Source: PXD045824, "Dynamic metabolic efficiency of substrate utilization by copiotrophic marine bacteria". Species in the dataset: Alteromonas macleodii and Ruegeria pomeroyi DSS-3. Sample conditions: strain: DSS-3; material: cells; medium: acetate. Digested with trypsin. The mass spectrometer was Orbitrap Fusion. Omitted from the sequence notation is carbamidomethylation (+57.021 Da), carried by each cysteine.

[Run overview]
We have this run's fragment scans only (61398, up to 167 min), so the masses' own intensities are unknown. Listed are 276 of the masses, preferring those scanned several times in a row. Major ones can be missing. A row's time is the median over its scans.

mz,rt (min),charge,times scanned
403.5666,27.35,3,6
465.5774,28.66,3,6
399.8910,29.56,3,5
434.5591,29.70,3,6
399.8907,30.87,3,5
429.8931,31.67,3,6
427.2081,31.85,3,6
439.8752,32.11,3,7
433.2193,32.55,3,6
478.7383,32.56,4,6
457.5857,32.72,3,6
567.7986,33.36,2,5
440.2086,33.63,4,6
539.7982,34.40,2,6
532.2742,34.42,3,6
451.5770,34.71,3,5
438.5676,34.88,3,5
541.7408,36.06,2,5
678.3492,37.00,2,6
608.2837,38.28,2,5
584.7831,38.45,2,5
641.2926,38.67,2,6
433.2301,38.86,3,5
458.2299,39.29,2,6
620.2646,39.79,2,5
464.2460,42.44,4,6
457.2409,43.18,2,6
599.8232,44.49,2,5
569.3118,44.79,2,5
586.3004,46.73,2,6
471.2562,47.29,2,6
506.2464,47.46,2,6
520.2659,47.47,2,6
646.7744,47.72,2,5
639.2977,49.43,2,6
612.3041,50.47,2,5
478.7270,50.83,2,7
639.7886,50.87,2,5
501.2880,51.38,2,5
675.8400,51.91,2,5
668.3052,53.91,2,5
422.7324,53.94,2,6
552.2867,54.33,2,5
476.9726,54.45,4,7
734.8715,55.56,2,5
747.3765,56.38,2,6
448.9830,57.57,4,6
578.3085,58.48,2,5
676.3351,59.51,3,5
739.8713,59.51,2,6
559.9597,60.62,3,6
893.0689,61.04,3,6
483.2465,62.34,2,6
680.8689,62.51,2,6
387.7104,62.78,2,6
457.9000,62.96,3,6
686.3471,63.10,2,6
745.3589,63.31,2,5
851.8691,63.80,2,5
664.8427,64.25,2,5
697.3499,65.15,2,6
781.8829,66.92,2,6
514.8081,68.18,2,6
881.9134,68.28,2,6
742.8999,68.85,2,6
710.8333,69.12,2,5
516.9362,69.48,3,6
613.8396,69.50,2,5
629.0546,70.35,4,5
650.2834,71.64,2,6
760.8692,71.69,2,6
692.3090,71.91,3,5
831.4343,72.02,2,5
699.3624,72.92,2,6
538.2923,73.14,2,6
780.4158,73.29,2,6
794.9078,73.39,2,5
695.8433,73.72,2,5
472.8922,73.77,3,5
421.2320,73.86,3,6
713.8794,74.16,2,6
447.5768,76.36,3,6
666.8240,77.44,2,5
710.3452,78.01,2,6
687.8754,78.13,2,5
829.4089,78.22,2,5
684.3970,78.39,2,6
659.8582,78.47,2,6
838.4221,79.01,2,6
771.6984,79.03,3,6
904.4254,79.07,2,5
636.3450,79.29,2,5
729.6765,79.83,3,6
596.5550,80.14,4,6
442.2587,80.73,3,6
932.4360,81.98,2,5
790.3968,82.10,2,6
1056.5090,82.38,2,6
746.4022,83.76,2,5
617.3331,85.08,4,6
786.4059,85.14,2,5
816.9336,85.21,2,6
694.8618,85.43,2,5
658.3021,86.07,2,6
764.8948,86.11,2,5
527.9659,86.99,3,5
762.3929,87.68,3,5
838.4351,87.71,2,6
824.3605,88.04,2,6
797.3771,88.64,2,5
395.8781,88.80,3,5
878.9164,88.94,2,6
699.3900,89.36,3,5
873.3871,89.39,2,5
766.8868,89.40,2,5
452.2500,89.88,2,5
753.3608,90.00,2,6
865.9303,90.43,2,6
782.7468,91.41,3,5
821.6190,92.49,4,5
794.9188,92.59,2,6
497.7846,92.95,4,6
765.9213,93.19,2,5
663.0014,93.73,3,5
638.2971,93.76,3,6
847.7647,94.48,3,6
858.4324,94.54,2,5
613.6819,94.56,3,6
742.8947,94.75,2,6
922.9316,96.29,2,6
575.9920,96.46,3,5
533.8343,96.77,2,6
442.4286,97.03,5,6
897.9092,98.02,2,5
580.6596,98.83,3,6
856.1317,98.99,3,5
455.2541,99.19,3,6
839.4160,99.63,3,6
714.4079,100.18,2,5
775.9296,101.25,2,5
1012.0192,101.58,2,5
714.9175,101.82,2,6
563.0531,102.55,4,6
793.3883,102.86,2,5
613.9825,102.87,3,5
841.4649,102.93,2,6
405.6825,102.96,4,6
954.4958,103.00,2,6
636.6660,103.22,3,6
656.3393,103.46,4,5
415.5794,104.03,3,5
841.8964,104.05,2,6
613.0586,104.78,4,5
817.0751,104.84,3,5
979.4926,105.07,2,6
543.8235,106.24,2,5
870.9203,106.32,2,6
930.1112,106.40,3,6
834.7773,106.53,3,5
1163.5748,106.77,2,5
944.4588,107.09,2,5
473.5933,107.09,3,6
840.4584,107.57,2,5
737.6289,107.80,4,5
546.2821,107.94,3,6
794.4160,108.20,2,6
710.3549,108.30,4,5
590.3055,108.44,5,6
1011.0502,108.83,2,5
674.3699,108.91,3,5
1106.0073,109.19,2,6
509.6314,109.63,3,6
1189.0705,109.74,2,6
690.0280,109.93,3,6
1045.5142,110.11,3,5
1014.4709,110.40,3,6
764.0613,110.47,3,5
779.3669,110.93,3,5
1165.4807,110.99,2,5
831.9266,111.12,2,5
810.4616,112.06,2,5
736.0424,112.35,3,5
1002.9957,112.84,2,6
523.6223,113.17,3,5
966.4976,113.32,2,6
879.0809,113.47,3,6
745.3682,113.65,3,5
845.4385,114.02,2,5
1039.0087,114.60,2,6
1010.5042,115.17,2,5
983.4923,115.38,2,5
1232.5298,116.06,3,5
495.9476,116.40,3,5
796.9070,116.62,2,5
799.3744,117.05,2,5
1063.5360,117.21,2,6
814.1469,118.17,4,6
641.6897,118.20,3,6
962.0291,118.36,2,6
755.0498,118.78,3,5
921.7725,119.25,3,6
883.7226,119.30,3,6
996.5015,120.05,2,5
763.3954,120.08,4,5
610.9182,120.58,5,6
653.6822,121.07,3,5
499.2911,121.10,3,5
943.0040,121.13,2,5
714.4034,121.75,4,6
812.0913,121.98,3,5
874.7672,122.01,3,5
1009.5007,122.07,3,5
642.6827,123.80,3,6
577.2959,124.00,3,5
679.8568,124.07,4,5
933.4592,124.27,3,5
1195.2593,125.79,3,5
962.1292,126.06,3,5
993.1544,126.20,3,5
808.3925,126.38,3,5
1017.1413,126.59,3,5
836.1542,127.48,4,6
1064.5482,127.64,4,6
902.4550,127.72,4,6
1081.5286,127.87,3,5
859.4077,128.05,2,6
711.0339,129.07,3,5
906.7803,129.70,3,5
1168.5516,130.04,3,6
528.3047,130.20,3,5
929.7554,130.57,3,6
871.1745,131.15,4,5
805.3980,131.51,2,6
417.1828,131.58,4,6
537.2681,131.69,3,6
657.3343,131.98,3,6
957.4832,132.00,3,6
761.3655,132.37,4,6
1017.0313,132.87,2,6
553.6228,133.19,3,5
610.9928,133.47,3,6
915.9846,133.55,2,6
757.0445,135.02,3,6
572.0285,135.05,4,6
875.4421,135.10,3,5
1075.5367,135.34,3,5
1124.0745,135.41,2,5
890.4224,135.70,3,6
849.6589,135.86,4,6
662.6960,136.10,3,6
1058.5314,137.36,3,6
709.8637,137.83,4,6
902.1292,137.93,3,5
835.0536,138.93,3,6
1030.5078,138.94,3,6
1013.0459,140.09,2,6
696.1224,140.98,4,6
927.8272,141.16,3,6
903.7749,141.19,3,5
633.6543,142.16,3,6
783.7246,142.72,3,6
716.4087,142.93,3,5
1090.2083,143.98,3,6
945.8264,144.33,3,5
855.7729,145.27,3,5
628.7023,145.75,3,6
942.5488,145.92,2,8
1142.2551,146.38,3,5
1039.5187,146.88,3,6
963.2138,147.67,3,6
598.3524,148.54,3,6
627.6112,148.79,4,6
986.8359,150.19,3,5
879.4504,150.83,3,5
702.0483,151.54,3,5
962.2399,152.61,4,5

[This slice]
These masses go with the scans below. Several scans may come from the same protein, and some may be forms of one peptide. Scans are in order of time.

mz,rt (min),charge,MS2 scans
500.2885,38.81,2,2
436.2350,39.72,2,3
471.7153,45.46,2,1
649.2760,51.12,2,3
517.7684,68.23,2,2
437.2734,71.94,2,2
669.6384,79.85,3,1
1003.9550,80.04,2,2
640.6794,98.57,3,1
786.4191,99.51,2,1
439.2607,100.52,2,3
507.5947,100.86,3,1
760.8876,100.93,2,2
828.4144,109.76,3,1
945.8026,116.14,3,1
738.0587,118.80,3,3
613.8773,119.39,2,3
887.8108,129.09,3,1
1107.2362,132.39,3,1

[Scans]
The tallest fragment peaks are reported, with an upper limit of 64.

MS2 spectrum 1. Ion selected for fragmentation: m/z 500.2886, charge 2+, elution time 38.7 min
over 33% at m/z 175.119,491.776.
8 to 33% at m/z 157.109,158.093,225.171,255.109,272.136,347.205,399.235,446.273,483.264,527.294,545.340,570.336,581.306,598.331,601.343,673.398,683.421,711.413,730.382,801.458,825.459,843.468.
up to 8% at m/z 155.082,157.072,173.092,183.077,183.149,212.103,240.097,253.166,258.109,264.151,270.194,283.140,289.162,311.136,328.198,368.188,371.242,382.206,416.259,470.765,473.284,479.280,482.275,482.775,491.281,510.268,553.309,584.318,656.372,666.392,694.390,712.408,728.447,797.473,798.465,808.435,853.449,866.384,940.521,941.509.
Top hit: RLEQALNR [99%]
From: OmpA domain protein (SPO3631, Q5LMD3)
Assigned peaks: 491.776 p-NH3++, 175.119 y1+, 843.468 y7+, 598.331 b5+, 825.459 b7+, 711.413 b6+, 272.136 y2-NH3+, 601.343 y5+, 730.382 y6+, 527.294 b4+, 399.235 b3+, 570.336 a5+, 157.109 y1-H2O+, 158.093 y1-NH3+, 683.421 a6+, 347.205 b6-H2O++, 581.306 b5-NH3+, 491.281 p-H2O++, 694.390 b6-NH3+, 510.268 b4-NH3+, 382.206 b3-NH3+, 473.284 y4+, 808.435 b7-NH3+, 253.166 b2-NH3+, 584.318 y5-NH3+, 289.162 y2+, 371.242 a3+, 264.151 b4++, 240.097 int EQ-H2O, 270.194 b2+, 258.109 int EQ

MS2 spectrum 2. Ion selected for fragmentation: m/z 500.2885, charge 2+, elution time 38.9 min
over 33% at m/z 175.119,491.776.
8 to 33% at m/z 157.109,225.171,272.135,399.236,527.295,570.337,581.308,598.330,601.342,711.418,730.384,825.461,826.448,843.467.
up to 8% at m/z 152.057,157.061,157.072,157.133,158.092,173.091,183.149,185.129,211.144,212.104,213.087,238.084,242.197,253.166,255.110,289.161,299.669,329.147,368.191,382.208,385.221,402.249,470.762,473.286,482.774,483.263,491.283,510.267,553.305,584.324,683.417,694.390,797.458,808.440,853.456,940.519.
The same precursor as scan 1 and at about the same time. Shared peaks include scan 1's b6+, b7+, y1+, y2+, y4+, y5+, y6+ and y7+.
Top hit: RLEQALNR [99%]
From: OmpA domain protein (SPO3631, Q5LMD3)
Assigned peaks: 491.776 p-NH3++, 175.119 y1+, 843.467 y7+, 598.330 b5+, 825.461 b7+, 711.418 b6+, 272.135 y2-NH3+, 730.384 y6+, 826.448 y7-NH3+, 527.295 b4+, 601.342 y5+, 399.236 b3+, 157.109 y1-H2O+, 581.308 b5-NH3+, 570.337 a5+, 158.092 y1-NH3+, 683.417 a6+, 491.283 p-H2O++, 797.458 a7+, 808.440 b7-NH3+, 473.286 y4+, 510.267 b4-NH3+, 253.166 b2-NH3+, 694.390 b6-NH3+, 382.208 b3-NH3+, 584.324 y5-NH3+, 242.197 a2+, 402.249 y3+, 385.221 y3-NH3+, 329.147 int EQA, 299.669 b5++, 289.161 y2+, 185.129 int AL, 157.133 int AL-CO

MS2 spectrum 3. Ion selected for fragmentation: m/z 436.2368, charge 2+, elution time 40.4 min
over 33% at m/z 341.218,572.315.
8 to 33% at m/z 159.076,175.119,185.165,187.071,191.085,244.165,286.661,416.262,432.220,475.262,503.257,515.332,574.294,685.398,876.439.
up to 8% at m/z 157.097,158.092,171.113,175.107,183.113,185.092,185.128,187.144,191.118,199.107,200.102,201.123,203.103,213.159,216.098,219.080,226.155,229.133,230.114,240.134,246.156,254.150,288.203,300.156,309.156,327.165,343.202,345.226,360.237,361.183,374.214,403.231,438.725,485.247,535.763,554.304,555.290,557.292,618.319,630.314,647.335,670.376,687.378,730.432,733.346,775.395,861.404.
Top hit: ADLPTQAR [99%]
From: FAD dependent oxidoreductase/aminomethyl transferase (SPO3396, Q5LN16)
Assigned peaks: 572.315 y5+, 286.661 y5++, 475.262 y4+, 175.119 y1+, 187.071 b2+, 685.398 y6+, 159.076 a2+, 374.214 y3+, 554.304 y5-H2O+, 300.156 b3+, 555.290 y5-NH3+, 158.092 y1-NH3+, 246.156 y2+, 230.114 int TQ, 200.102 int QA, 309.156 int PTQ-H2O, 171.113 int PT-CO, 343.202 y6++, 199.107 int PT, 229.133 y2-NH3+, 327.165 int PTQ
Looks chimeric with: ADIAAAADR/2 at m/z 437.22, with 361.183 y3+, 432.220 y4+, 503.257 y5+, 574.294 y6+, 687.378 y7+

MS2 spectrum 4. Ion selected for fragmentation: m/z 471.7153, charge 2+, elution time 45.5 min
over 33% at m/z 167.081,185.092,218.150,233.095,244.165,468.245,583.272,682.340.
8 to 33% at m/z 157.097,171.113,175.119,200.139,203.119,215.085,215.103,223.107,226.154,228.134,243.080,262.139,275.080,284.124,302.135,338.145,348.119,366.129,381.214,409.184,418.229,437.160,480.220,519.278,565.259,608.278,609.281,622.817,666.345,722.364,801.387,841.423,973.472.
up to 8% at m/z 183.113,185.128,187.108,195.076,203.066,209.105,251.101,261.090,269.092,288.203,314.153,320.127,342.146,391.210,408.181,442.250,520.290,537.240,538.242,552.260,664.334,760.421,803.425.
Top hit: EMVDSYAK [99%]
From: OmpA domain protein (SPO3631, Q5LMD3)
Assigned peaks: 583.272 y5+, 682.340 y6+, 468.245 y4+, 218.150 y2+, 233.095 a2+, 348.119 int DSY-H2O, 381.214 y3+, 366.129 int DSY, 243.080 b2-H2O+, 565.259 y5-H2O+, 302.135 int VDS, 284.124 int VDS-H2O, 200.139 y2-H2O+, 261.090 b2+, 664.334 y6-H2O+, 342.146 b3-H2O+

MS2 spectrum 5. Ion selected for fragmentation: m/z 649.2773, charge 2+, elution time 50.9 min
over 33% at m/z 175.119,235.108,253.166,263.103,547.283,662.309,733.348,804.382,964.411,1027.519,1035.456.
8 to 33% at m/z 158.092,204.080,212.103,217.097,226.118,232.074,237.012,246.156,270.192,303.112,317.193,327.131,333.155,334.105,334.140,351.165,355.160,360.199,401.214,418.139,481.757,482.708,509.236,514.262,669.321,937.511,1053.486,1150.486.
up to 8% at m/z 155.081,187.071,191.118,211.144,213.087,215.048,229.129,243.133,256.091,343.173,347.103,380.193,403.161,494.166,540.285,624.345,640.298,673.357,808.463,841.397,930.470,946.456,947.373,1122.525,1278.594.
Top hit: FDACAADTEAAR [99%]
From: OmpA domain protein (SPO3631, Q5LMD3)
Assigned peaks: 804.382 y8+, 263.103 b2+, 733.348 y7+, 175.119 y1+, 547.283 y5+, 964.411 y9+, 662.309 y6+, 235.108 a2+, 1035.456 y10+, 334.140 b3+, 232.074 int AC, 303.112 int ACA, 317.193 y3+, 1150.486 y11+, 158.092 y1-NH3+, 204.080 int AC-CO, 246.156 y2+, 418.139 int DACA, 482.708 y9++, 347.103 int DAC, 494.166 b4+, 229.129 y2-NH3+, 187.071 int DA
Looks chimeric with: LRPGAELAENAR/2 at m/z 648.85, with 270.192 b2+, 360.199 y3+, 624.345 b6+, 808.463 b8+, 937.511 b9+, 1027.519 y10+

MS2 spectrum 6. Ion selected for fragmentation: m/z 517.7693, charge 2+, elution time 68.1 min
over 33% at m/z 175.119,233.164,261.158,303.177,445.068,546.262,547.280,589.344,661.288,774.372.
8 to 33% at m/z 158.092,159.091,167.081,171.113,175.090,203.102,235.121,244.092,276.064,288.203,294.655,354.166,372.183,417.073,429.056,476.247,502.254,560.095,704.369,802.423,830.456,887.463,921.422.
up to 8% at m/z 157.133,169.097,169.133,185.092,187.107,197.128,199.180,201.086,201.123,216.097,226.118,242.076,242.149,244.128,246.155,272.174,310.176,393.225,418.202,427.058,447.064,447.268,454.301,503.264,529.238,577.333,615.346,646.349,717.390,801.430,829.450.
Top hit: FLIDQDGAR [90%]
From: OmpA domain protein (SPO3631, Q5LMD3)
Assigned peaks: 233.164 a2+, 774.372 y7+, 661.288 y6+, 261.158 b2+, 303.177 y3+, 175.119 y1+, 546.262 y5+, 887.463 y8+, 244.092 int DQ, 158.092 y1-NH3+, 418.202 y4+, 216.097 int DQ-CO, 529.238 y5-NH3+, 246.155 y2+

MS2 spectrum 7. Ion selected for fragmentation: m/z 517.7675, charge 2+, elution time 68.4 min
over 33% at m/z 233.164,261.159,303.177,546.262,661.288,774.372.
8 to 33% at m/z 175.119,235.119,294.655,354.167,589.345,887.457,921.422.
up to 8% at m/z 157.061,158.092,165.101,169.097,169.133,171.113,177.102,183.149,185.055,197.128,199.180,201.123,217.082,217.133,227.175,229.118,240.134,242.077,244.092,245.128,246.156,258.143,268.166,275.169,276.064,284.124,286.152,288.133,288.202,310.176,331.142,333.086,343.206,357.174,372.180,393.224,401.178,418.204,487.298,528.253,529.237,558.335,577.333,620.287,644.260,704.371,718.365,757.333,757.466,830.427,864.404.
The same precursor as scan 6 and at about the same time. Recurring here: scan 6's y1+, y2+, y3+, y4+, y5+, y6+, y7+ and y8+.
Top hit: FLIDQDGAR [99%]
From: OmpA domain protein (SPO3631, Q5LMD3)
Assigned peaks: 774.372 y7+, 233.164 a2+, 661.288 y6+, 303.177 y3+, 261.159 b2+, 546.262 y5+, 175.119 y1+, 887.457 y8+, 418.204 y4+, 199.180 int LI-CO, 529.237 y5-NH3+, 244.092 int DQ, 158.092 y1-NH3+, 644.260 y6-NH3+, 528.253 y5-H2O+, 401.178 y4-NH3+, 201.123 int ID-CO, 246.156 y2+, 229.118 int ID, 286.152 y3-NH3+, 357.174 int IDQ, 227.175 int LI

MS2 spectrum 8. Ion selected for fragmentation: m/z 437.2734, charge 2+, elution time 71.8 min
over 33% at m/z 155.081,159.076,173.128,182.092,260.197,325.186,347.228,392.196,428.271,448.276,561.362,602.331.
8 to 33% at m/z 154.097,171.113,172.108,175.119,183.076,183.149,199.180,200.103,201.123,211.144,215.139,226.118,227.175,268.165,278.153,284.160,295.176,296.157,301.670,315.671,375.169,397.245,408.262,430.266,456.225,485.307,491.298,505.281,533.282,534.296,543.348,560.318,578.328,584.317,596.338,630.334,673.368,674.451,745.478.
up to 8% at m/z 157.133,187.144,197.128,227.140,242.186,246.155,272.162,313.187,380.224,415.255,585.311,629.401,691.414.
Top hit: QALLTSLK [99%]
From: OmpA domain protein (SPO3631, Q5LMD3)
Assigned peaks: 448.276 y4+, 561.362 y5+, 428.271 p-H2O++, 347.228 y3+, 182.092 b2-H2O+, 260.197 y2+, 674.451 y6+, 295.176 b3-H2O+, 172.108 a2+, 596.338 b6-H2O+, 296.157 b3-NH3+, 408.262 b4-H2O+, 183.076 b2-NH3+, 745.478 y7+, 543.348 y5-H2O+, 200.103 b2+, 430.266 y4-H2O+, 313.187 b3+, 242.186 y2-H2O+, 415.255 int LLTS

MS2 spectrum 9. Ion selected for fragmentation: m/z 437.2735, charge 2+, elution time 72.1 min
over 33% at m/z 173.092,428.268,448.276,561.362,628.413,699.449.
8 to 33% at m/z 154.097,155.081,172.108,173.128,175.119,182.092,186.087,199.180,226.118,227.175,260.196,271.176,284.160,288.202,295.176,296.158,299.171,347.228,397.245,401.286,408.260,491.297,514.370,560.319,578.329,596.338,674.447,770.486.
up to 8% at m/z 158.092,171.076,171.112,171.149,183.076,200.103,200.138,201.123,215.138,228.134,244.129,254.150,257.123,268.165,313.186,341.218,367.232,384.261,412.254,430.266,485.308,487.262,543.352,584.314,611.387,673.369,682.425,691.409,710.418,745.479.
The same precursor as scan 8 and at about the same time. Shared peaks include scan 8's b2+, b3+, y2+, y3+, y4+, y5+, y6+ and y7+.
Top hit: QALLTSLK [99%]
From: OmpA domain protein (SPO3631, Q5LMD3)
Assigned peaks: 448.276 y4+, 428.268 p-H2O++, 561.362 y5+, 347.228 y3+, 182.092 b2-H2O+, 674.447 y6+, 260.196 y2+, 295.176 b3-H2O+, 172.108 a2+, 596.338 b6-H2O+, 408.260 b4-H2O+, 296.158 b3-NH3+, 183.076 b2-NH3+, 200.103 b2+, 543.352 y5-H2O+, 745.479 y7+, 313.186 b3+, 430.266 y4-H2O+
Looks chimeric with: TAANLLLR/2 at m/z 436.27, with 173.092 b2+, 175.119 y1+, 244.129 b3+, 288.202 y2+, 401.286 y3+, 514.370 y4+, 628.413 y5+, 699.449 y6+, 770.486 y7+

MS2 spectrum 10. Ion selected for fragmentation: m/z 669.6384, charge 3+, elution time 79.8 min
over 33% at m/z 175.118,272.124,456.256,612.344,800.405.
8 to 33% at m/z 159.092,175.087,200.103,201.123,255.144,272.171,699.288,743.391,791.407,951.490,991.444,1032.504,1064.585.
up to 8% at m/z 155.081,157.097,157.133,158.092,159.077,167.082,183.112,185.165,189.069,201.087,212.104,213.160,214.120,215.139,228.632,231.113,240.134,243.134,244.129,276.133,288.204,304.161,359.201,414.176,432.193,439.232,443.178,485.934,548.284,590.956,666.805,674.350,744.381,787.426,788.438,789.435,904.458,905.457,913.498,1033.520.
Top hit: AAGMQESASCTIGMGVPSPR [90%]
From: OmpA domain protein (SPO3631, Q5LMD3)
Assigned peaks: 456.256 y4+, 800.405 y8+, 612.344 y6+, 175.118 y1+, 255.144 y2-NH3+, 272.171 y2+, 200.103 b3+, 743.391 y7+, 189.069 int GM, 215.139 int TI, 158.092 y1-NH3+, 432.193 int CTIG, 913.498 y9+, 228.632 y4++, 157.097 int GV, 359.201 y3+, 439.232 y4-NH3+, 159.077 int SA

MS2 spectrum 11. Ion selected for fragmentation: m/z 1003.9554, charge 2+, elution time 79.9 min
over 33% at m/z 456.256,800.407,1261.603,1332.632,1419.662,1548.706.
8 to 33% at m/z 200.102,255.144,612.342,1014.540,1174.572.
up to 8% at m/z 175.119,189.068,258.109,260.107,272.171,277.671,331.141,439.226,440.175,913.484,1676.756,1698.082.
The same neutral mass as scan 10, at another charge and at about the same time. The peaks in common include scan 10's b3+, y1+, y2+, y4+, y6+, y8+ and y9+.
Top hit: AAGMQESASCTIGMGVPSPR [99%]
From: OmpA domain protein (SPO3631, Q5LMD3)
Assigned peaks: 456.256 y4+, 1261.603 y12+, 800.407 y8+, 1419.662 y14+, 1548.706 y15+, 1332.632 y13+, 612.342 y6+, 255.144 y2-NH3+, 200.102 b3+, 1014.540 y10+, 1174.572 y11+, 1676.756 y16+, 913.484 y9+, 258.109 int QE, 175.119 y1+, 189.068 int GM, 272.171 y2+, 331.141 b4+, 260.107 int MQ, 439.226 y4-NH3+

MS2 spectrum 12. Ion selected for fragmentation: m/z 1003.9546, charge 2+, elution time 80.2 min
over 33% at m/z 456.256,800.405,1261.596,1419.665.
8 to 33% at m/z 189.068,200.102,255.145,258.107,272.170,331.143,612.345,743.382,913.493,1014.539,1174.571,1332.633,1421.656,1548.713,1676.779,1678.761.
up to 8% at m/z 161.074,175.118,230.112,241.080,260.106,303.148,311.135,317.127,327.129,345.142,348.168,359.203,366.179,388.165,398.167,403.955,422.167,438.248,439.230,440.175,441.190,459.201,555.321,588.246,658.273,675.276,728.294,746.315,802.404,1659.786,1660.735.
Same neutral mass as scan 10, in a different charge state and at about the same time. Recurring here: that scan's y1+, y2+, y3+, y4+, y6+, y7+, y8+ and y9+.
Top hit: AAGMQESASCTIGMGVPSPR [99%]
From: OmpA domain protein (SPO3631, Q5LMD3)
Assigned peaks: 456.256 y4+, 1261.596 y12+, 800.405 y8+, 1419.665 y14+, 255.145 y2-NH3+, 1548.713 y15+, 612.345 y6+, 1332.633 y13+, 200.102 b3+, 1174.571 y11+, 1014.539 y10+, 1676.779 y16+, 258.107 int QE, 913.493 y9+, 272.170 y2+, 189.068 int GM, 331.143 b4+, 743.382 y7+, 260.106 int MQ, 388.165 int AGMQ, 317.127 int GMQ, 439.230 y4-NH3+, 555.321 y5+, 303.148 a4+, 588.246 b6+, 175.118 y1+, 675.276 b7+, 345.142 int QES, 459.201 b5+, 161.074 int GM-CO, 728.294 b8-H2O+, 441.190 b5-H2O+, 327.129 int QES-H2O, 438.248 y4-H2O+, 746.315 b8+, 359.203 y3+, 230.112 int QE-CO

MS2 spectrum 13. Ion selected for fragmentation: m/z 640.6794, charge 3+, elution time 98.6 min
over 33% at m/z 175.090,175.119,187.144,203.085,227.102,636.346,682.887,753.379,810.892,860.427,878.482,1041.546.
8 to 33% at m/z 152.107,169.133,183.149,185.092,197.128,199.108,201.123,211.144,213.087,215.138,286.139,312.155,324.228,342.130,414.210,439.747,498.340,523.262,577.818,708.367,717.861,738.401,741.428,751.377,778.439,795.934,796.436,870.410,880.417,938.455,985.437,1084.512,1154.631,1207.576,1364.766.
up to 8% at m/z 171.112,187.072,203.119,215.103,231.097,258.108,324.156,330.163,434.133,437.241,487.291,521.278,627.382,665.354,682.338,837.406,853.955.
Top hit: LTDPEPLLYHNEPLLR [99%]
From: FAD dependent oxidoreductase/aminomethyl transferase (SPO3396, Q5LN16)
Assigned peaks: 682.887 y11++, 878.482 y7+, 1041.546 y8+, 175.119 y1+, 187.144 a2+, 741.428 y6+, 498.340 y4+, 796.436 y13++ isotope, 1364.766 y11+, 795.934 y13++, 197.128 b2-H2O+, 215.138 b2+, 324.228 int PLL, 1154.631 y9+, 312.155 b3-H2O+, 577.818 y9++, 738.401 y12-H2O++, 342.130 int DPE, 414.210 int LYH, 439.747 y7++, 330.163 b3+, 437.241 int PEPL, 627.382 y5+, 324.156 int PEP, 521.278 y8++, 487.291 int PLLY

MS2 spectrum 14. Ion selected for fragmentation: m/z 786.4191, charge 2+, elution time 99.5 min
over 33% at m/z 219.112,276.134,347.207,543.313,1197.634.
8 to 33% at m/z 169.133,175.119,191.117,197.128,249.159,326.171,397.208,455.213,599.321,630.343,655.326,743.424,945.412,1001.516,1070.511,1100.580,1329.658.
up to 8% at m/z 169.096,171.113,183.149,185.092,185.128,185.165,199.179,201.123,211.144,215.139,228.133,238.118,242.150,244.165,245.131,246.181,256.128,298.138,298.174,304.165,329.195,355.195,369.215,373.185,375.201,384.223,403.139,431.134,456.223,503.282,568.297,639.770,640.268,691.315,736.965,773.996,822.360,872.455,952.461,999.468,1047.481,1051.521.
Top hit: AFGVPVEELSPAEVK [99%]
From: FAD dependent oxidoreductase/aminomethyl transferase (SPO3396, Q5LN16)
Assigned peaks: 276.134 b3+, 219.112 b2+, 347.207 a4+, 543.313 y5+, 191.117 a2+, 169.133 int VP-CO, 599.321 y11++, 1001.516 y9+, 197.128 int VP, 630.343 y6+, 455.213 int PVEE, 326.171 int PVE, 743.424 y7+, 655.326 int PVEELS, 1100.580 y10+, 397.208 int PAEV, 201.123 int LS, 246.181 y2+, 185.092 int SP, 298.138 int PAE, 369.215 int LSPA, 256.128 int SPA, 375.201 b4+, 568.297 int PVEEL, 238.118 int SPA-H2O, 298.174 int LSP, 169.096 int PA, 304.165 int FGV

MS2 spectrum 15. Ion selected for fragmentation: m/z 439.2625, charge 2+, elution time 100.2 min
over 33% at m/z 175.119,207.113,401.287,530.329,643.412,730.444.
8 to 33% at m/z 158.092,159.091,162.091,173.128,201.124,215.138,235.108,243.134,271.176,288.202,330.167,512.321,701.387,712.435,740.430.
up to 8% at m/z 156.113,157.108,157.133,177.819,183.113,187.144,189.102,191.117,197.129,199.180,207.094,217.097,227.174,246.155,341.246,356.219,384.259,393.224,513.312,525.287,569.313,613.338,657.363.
Top hit: FSIEILR [99%]
From: OmpA domain protein (SPO3631, Q5LMD3)
Assigned peaks: 730.444 y6+, 643.412 y5+, 530.329 y4+, 207.113 a2+, 175.119 y1+, 401.287 y3+, 173.128 int SI-CO, 235.108 b2+, 243.134 int IE, 271.176 y2-NH3+, 215.138 int IE-CO, 201.124 int SI, 288.202 y2+, 512.321 y4-H2O+, 330.167 int SIE, 712.435 y6-H2O+, 158.092 y1-NH3+, 217.097 b2-H2O+, 356.219 int IEI, 384.259 y3-NH3+, 227.174 int IL, 199.180 int IL-CO, 183.113 int SI-H2O, 157.108 y1-H2O+

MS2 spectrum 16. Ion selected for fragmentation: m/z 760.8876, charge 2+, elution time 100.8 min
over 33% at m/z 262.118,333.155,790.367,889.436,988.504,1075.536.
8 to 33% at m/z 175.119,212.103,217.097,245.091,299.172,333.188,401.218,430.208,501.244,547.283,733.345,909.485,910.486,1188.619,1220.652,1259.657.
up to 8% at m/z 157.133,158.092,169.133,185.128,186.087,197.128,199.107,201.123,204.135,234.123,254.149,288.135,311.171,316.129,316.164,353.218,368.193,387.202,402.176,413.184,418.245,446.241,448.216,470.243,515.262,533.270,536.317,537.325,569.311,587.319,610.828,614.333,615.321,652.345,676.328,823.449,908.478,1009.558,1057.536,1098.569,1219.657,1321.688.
Top hit: FNALSVVGGEVDASR [99%]
From: OmpA domain protein (SPO3631, Q5LMD3)
Assigned peaks: 790.367 y8+, 889.436 y9+, 1075.536 y11+, 262.118 b2+, 333.155 b3+, 988.504 y10+, 333.188 y3+, 1188.619 y12+, 733.345 y7+, 175.119 y1+, 1259.657 y13+, 547.283 y5+, 299.172 int NAL, 430.208 y4-H2O+, 245.091 b2-NH3+, 448.216 y4+, 186.087 int NA, 158.092 y1-NH3+, 316.164 y3-NH3+, 418.245 a4+, 234.123 a2+, 185.128 int AL, 446.241 b4+, 515.262 b5-H2O+, 614.333 b6-H2O+, 157.133 int AL-CO, 676.328 y6+, 316.129 b3-NH3+, 201.123 int LS, 533.270 b5+

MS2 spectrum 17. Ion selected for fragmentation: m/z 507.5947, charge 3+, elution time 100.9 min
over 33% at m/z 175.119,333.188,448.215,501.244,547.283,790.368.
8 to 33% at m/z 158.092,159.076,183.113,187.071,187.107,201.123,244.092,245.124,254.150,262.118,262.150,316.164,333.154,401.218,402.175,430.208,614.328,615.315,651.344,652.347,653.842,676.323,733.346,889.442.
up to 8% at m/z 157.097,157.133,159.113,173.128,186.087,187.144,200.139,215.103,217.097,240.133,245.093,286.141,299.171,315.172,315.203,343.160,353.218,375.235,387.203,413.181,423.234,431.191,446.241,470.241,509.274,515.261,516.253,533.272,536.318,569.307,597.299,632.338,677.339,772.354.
Same neutral mass as scan 16, in a different charge state and at about the same time. Shared peaks include that scan's y1+, y3+, y4+, y5+, y6+, y7+, y8+ and y9+.
Top hit: FNALSVVGGEVDASR [99%]
From: OmpA domain protein (SPO3631, Q5LMD3)
Assigned peaks: 790.368 y8+, 448.215 y4+, 333.188 y3+, 547.283 y5+, 175.119 y1+, 262.118 b2+, 333.154 b3+, 733.346 y7+, 244.092 int GGE, 430.208 y4-H2O+, 187.107 int SV, 187.071 int GE, 183.113 int LS-H2O, 158.092 y1-NH3+, 614.328 b6-H2O+, 262.150 y2+, 201.123 int LS, 676.323 y6+, 316.164 y3-NH3+, 159.076 int AS, 889.442 y9+, 245.124 y2-NH3+, 615.315 b6-NH3+, 299.171 int NAL, 186.087 int NA, 515.261 b5-H2O+, 157.097 int VG, 632.338 b6+, 215.103 int VD, 343.160 int VGGE, 245.093 b2-NH3+, 286.141 int GEV, 772.354 y8-H2O+, 159.113 int SV-CO, 431.191 y4-NH3+, 533.272 b5+, 446.241 b4+, 173.128 int LS-CO

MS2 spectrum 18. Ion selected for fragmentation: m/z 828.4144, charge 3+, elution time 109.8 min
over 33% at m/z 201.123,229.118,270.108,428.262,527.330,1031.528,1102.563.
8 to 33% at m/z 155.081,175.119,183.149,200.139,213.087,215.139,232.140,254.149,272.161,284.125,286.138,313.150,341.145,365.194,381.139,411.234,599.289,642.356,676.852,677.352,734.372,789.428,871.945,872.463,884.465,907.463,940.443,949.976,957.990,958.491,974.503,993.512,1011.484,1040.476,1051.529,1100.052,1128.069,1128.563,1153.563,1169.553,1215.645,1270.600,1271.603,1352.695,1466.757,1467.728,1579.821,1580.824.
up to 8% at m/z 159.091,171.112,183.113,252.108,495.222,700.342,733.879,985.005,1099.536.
Top hit: VEGPDATAYLNHIAGGQFDVPVGR [99%]
From: FAD dependent oxidoreductase/aminomethyl transferase (SPO3396, Q5LN16)
Assigned peaks: 1102.563 y11+, 527.330 y5+, 428.262 y4+, 201.123 a2+, 229.118 b2+, 1031.528 y10+, 270.108 int GPD, 1215.645 y12+, 958.491 y18++ isotope, 1128.563 y22++ isotope, 175.119 y1+, 213.087 int PD, 1466.757 y14+, 957.990 y18++, 907.463 y17++, 642.356 y6+, 155.081 int GP, 341.145 int GPDA, 284.125 int EGP, 1352.695 y13+, 871.945 y16++, 286.138 b3+, 789.428 y7+, 1128.069 y22++, 365.194 int LNH, 974.503 y9+, 254.149 int PVG, 411.234 y4-NH3+, 232.140 y2+, 677.352 y13++ isotope, 993.512 y19++, 676.852 y13++, 1580.824 y15+ isotope, 1579.821 y15+, 252.108 int NH, 985.005 y19-NH3++, 733.879 y14++, 1099.536 y21++
Looks chimeric with: GITITSAATTTFWER/2 at m/z 827.92, with 171.112 b2+, 272.161 b3+, 1011.484 y8+, 1169.553 y10+, 1270.600 y11+

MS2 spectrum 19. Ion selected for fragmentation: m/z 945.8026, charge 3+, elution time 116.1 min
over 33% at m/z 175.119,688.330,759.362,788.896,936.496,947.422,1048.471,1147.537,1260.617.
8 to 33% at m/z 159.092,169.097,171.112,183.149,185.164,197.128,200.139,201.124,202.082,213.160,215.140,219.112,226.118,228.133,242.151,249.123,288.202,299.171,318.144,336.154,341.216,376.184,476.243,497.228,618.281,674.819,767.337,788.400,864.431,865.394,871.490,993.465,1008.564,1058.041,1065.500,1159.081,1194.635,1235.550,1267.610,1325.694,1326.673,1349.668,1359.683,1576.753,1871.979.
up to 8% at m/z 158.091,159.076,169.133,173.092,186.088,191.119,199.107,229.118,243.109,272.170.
Top hit: AGHNWAEVQANGLQVIVTGMAPDEATR [99%]
From: OmpA domain protein (SPO3631, Q5LMD3)
Assigned peaks: 947.422 y9+, 1048.471 y10+, 688.330 y6+, 1147.537 y11+, 175.119 y1+, 759.362 y7+, 1260.617 y12+, 228.133 int VQ, 476.243 y4+, 618.281 b12++, 993.465 b9+, 865.394 b8+, 159.092 Imm-W, 1359.683 y13+, 185.164 int VI-CO, 674.819 b13++, 201.124 int VT, 171.112 int GL, 1235.550 b12+, 497.228 b9++, 213.160 int VI, 242.151 int LQ, 169.097 int AP, 200.139 int VQ-CO, 299.171 int VQA, 336.154 y6-NH3++, 341.216 int LQV, 173.092 int AT, 229.118 int EV, 159.076 int TG, 243.109 int ANG, 158.091 y1-NH3+, 186.088 int AN

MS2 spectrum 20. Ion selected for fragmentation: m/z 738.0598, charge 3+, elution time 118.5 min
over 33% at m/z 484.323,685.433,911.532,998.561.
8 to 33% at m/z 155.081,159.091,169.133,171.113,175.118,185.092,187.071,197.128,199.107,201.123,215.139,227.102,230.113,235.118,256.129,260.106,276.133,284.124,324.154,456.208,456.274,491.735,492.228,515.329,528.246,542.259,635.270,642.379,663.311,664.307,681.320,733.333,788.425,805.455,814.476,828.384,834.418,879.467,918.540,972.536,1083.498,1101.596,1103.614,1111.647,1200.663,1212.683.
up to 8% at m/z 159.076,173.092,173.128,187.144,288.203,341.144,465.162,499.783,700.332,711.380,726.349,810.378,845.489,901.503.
Top hit: QTAGPPEFTATLSPEGLVQLR [99%]
From: OmpA domain protein (SPO3631, Q5LMD3)
Assigned peaks: 911.532 y8+, 998.561 y9+, 685.433 y6+, 175.118 y1+, 456.274 y8++, 284.124 b3-NH3+, 828.384 b8+, 814.476 y7+, 227.102 int PE, 1111.647 y10+, 681.320 b7+, 1083.498 b11-H2O+, 515.329 y4+, 215.139 int TL, 185.092 int SP, 201.123 int LS, 171.113 int GL, 199.107 int PE-CO, 230.113 b2+, 197.128 int TL-H2O, 324.154 int PPE, 1212.683 y11+, 187.071 int EG, 663.311 b7-H2O+, 879.467 y16++, 155.081 int GP, 159.076 int EG-CO, 499.783 y9++, 810.378 b8-H2O+, 341.144 b4-NH3+, 187.144 int TL-CO, 173.092 int TA, 173.128 int LS-CO, 288.203 y2+

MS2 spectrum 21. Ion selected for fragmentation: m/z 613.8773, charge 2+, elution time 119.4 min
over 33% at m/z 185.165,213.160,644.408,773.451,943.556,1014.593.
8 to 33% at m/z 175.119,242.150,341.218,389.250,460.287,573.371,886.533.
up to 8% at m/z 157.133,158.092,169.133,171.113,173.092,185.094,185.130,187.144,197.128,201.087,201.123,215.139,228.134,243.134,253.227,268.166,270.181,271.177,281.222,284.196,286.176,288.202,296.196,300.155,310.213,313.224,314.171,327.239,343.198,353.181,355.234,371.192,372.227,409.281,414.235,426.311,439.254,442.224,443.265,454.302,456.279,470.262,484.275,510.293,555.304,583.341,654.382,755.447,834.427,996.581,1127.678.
Top hit: VLAGLEALATLR [99%]
From: OmpA domain protein (SPO3631, Q5LMD3)
Assigned peaks: 1014.593 y10+, 185.165 a2+, 773.451 y7+, 213.160 b2+, 943.556 y9+, 644.408 y6+, 573.371 y5+, 460.287 y4+, 242.150 int LAG, 886.533 y8+, 175.119 y1+, 341.218 b4+, 389.250 y3+, 284.196 b3+, 185.130 int LA, 1127.678 y11+, 371.192 int AGLE, 355.234 int LAGL, 157.133 int LA-CO, 313.224 a4+, 755.447 y7-H2O+, 288.202 y2+, 197.128 int TL-H2O, 171.113 int GL, 243.134 int LE, 215.139 int TL, 314.171 int LEA, 300.155 int GLE, 268.166 int LAT-H2O, 996.581 y10-H2O+, 271.177 y2-NH3+, 201.087 int EA, 454.302 b5+, 187.144 int TL-CO, 173.092 int AT, 654.382 b7+, 158.092 y1-NH3+, 443.265 y4-NH3+, 583.341 b6+, 286.176 int LAT, 372.227 y3-NH3+

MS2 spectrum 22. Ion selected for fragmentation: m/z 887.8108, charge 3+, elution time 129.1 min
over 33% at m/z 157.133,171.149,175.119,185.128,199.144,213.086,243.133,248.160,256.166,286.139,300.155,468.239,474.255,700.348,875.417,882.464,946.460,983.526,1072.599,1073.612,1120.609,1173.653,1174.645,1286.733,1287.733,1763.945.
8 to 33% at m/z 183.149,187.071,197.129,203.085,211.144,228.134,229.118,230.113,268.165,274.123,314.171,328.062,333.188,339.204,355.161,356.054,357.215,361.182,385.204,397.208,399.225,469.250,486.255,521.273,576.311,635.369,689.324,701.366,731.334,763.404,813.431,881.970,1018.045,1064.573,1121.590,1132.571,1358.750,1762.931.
Top hit: VVGELETGLPDVFALHAVLPEPETK as its M+1 isotope [90%]
From: OmpA domain protein (SPO3631, Q5LMD3)
Assigned peaks: 700.348 y6+, 474.255 y4+, 171.149 a2+, 199.144 b2+, 882.464 y16++ isotope, 1120.609 y10+, 286.139 int VGE, 1763.945 y16+ isotope, 300.155 int GEL, 256.166 b3+, 248.160 y2+, 983.526 y9+, 813.431 y7+, 399.225 int VGEL, 1762.931 y16+, 268.165 int GLP, 881.970 y16++, 385.204 b4+, 229.118 y4-NH3++, 357.215 a4+

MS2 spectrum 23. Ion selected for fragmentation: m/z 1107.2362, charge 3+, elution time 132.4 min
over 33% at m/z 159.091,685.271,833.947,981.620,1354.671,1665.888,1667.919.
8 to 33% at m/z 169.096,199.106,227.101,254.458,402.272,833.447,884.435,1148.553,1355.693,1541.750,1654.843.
Top hit: YQHINLDGVTGGVWLPTDGQADPANIALALAK as its M+1 isotope [30%] or YQHIN[+0.9840]LDGVTGGVWLPTDGQADPANIALALAK [25%] or YQ[+0.9840]HINLDGVTGGVWLPTDGQADPANIALALAK [5%]
The 1 Da shift has two readings: isotope or deamidation.
From: FAD dependent oxidoreductase/aminomethyl transferase (SPO3396, Q5LN16), if the peptide is right
Assigned peaks (first sequence): 981.620 y10+, 159.091 Imm-W, 1665.888 y17+, 1354.671 b13+, 833.947 y17++ isotope, 833.447 y17++, 884.435 b7+, 402.272 y4+, 169.096 int PA

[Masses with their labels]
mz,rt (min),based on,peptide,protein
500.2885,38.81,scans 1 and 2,RLEQALNR,OmpA domain protein (Q5LMD3)
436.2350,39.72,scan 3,ADLPTQAR,FAD dependent oxidoreductase/aminomethyl transferase (Q5LN16)
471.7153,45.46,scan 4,EMVDSYAK,OmpA domain protein (Q5LMD3)
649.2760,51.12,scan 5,FDACAADTEAAR,OmpA domain protein (Q5LMD3)
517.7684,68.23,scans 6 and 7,FLIDQDGAR,OmpA domain protein (Q5LMD3)
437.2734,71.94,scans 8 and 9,QALLTSLK,OmpA domain protein (Q5LMD3)
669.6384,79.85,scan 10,AAGMQESASCTIGMGVPSPR,OmpA domain protein (Q5LMD3)
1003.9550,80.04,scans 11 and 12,AAGMQESASCTIGMGVPSPR,OmpA domain protein (Q5LMD3)
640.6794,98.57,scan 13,LTDPEPLLYHNEPLLR,FAD dependent oxidoreductase/aminomethyl transferase (Q5LN16)
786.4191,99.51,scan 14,AFGVPVEELSPAEVK,FAD dependent oxidoreductase/aminomethyl transferase (Q5LN16)
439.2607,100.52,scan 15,FSIEILR,OmpA domain protein (Q5LMD3)
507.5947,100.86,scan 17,FNALSVVGGEVDASR,OmpA domain protein (Q5LMD3)
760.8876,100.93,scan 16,FNALSVVGGEVDASR,OmpA domain protein (Q5LMD3)
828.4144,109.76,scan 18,VEGPDATAYLNHIAGGQFDVPVGR,FAD dependent oxidoreductase/aminomethyl transferase (Q5LN16)
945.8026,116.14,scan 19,AGHNWAEVQANGLQVIVTGMAPDEATR,OmpA domain protein (Q5LMD3)
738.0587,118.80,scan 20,QTAGPPEFTATLSPEGLVQLR,OmpA domain protein (Q5LMD3)
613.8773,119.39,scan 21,VLAGLEALATLR,OmpA domain protein (Q5LMD3)
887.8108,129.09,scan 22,VVGELETGLPDVFALHAVLPEPETK as its M+1 isotope,OmpA domain protein (Q5LMD3)
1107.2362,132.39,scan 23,YQHINLDGVTGGVWLPTDGQADPANIALALAK as its M+1 isotope (only a guess),"FAD dependent oxidoreductase/aminomethyl transferase (Q5LN16), if the peptide is right"

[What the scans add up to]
- Scans 1, 2, 4, 5, 6, 7, 8, 9, 10, 11, 12, 15, 16, 17, 19, 20, 21 and 22: 12 peptides of OmpA domain protein (SPO3631, Q5LMD3). These scans cover residues 46-87, 105-111, 129-136, 199-206, 232-252, 261-280, 323-368, 378-385 and 411-422 of its 637 residues.
- Scans 3, 13, 14 and 18: 4 peptides of FAD dependent oxidoreductase/aminomethyl transferase (SPO3396, Q5LN16). These scans cover residues 2-9, 114-128, 499-522 and 732-747 of its 816 residues. Scan 23 may belong here too.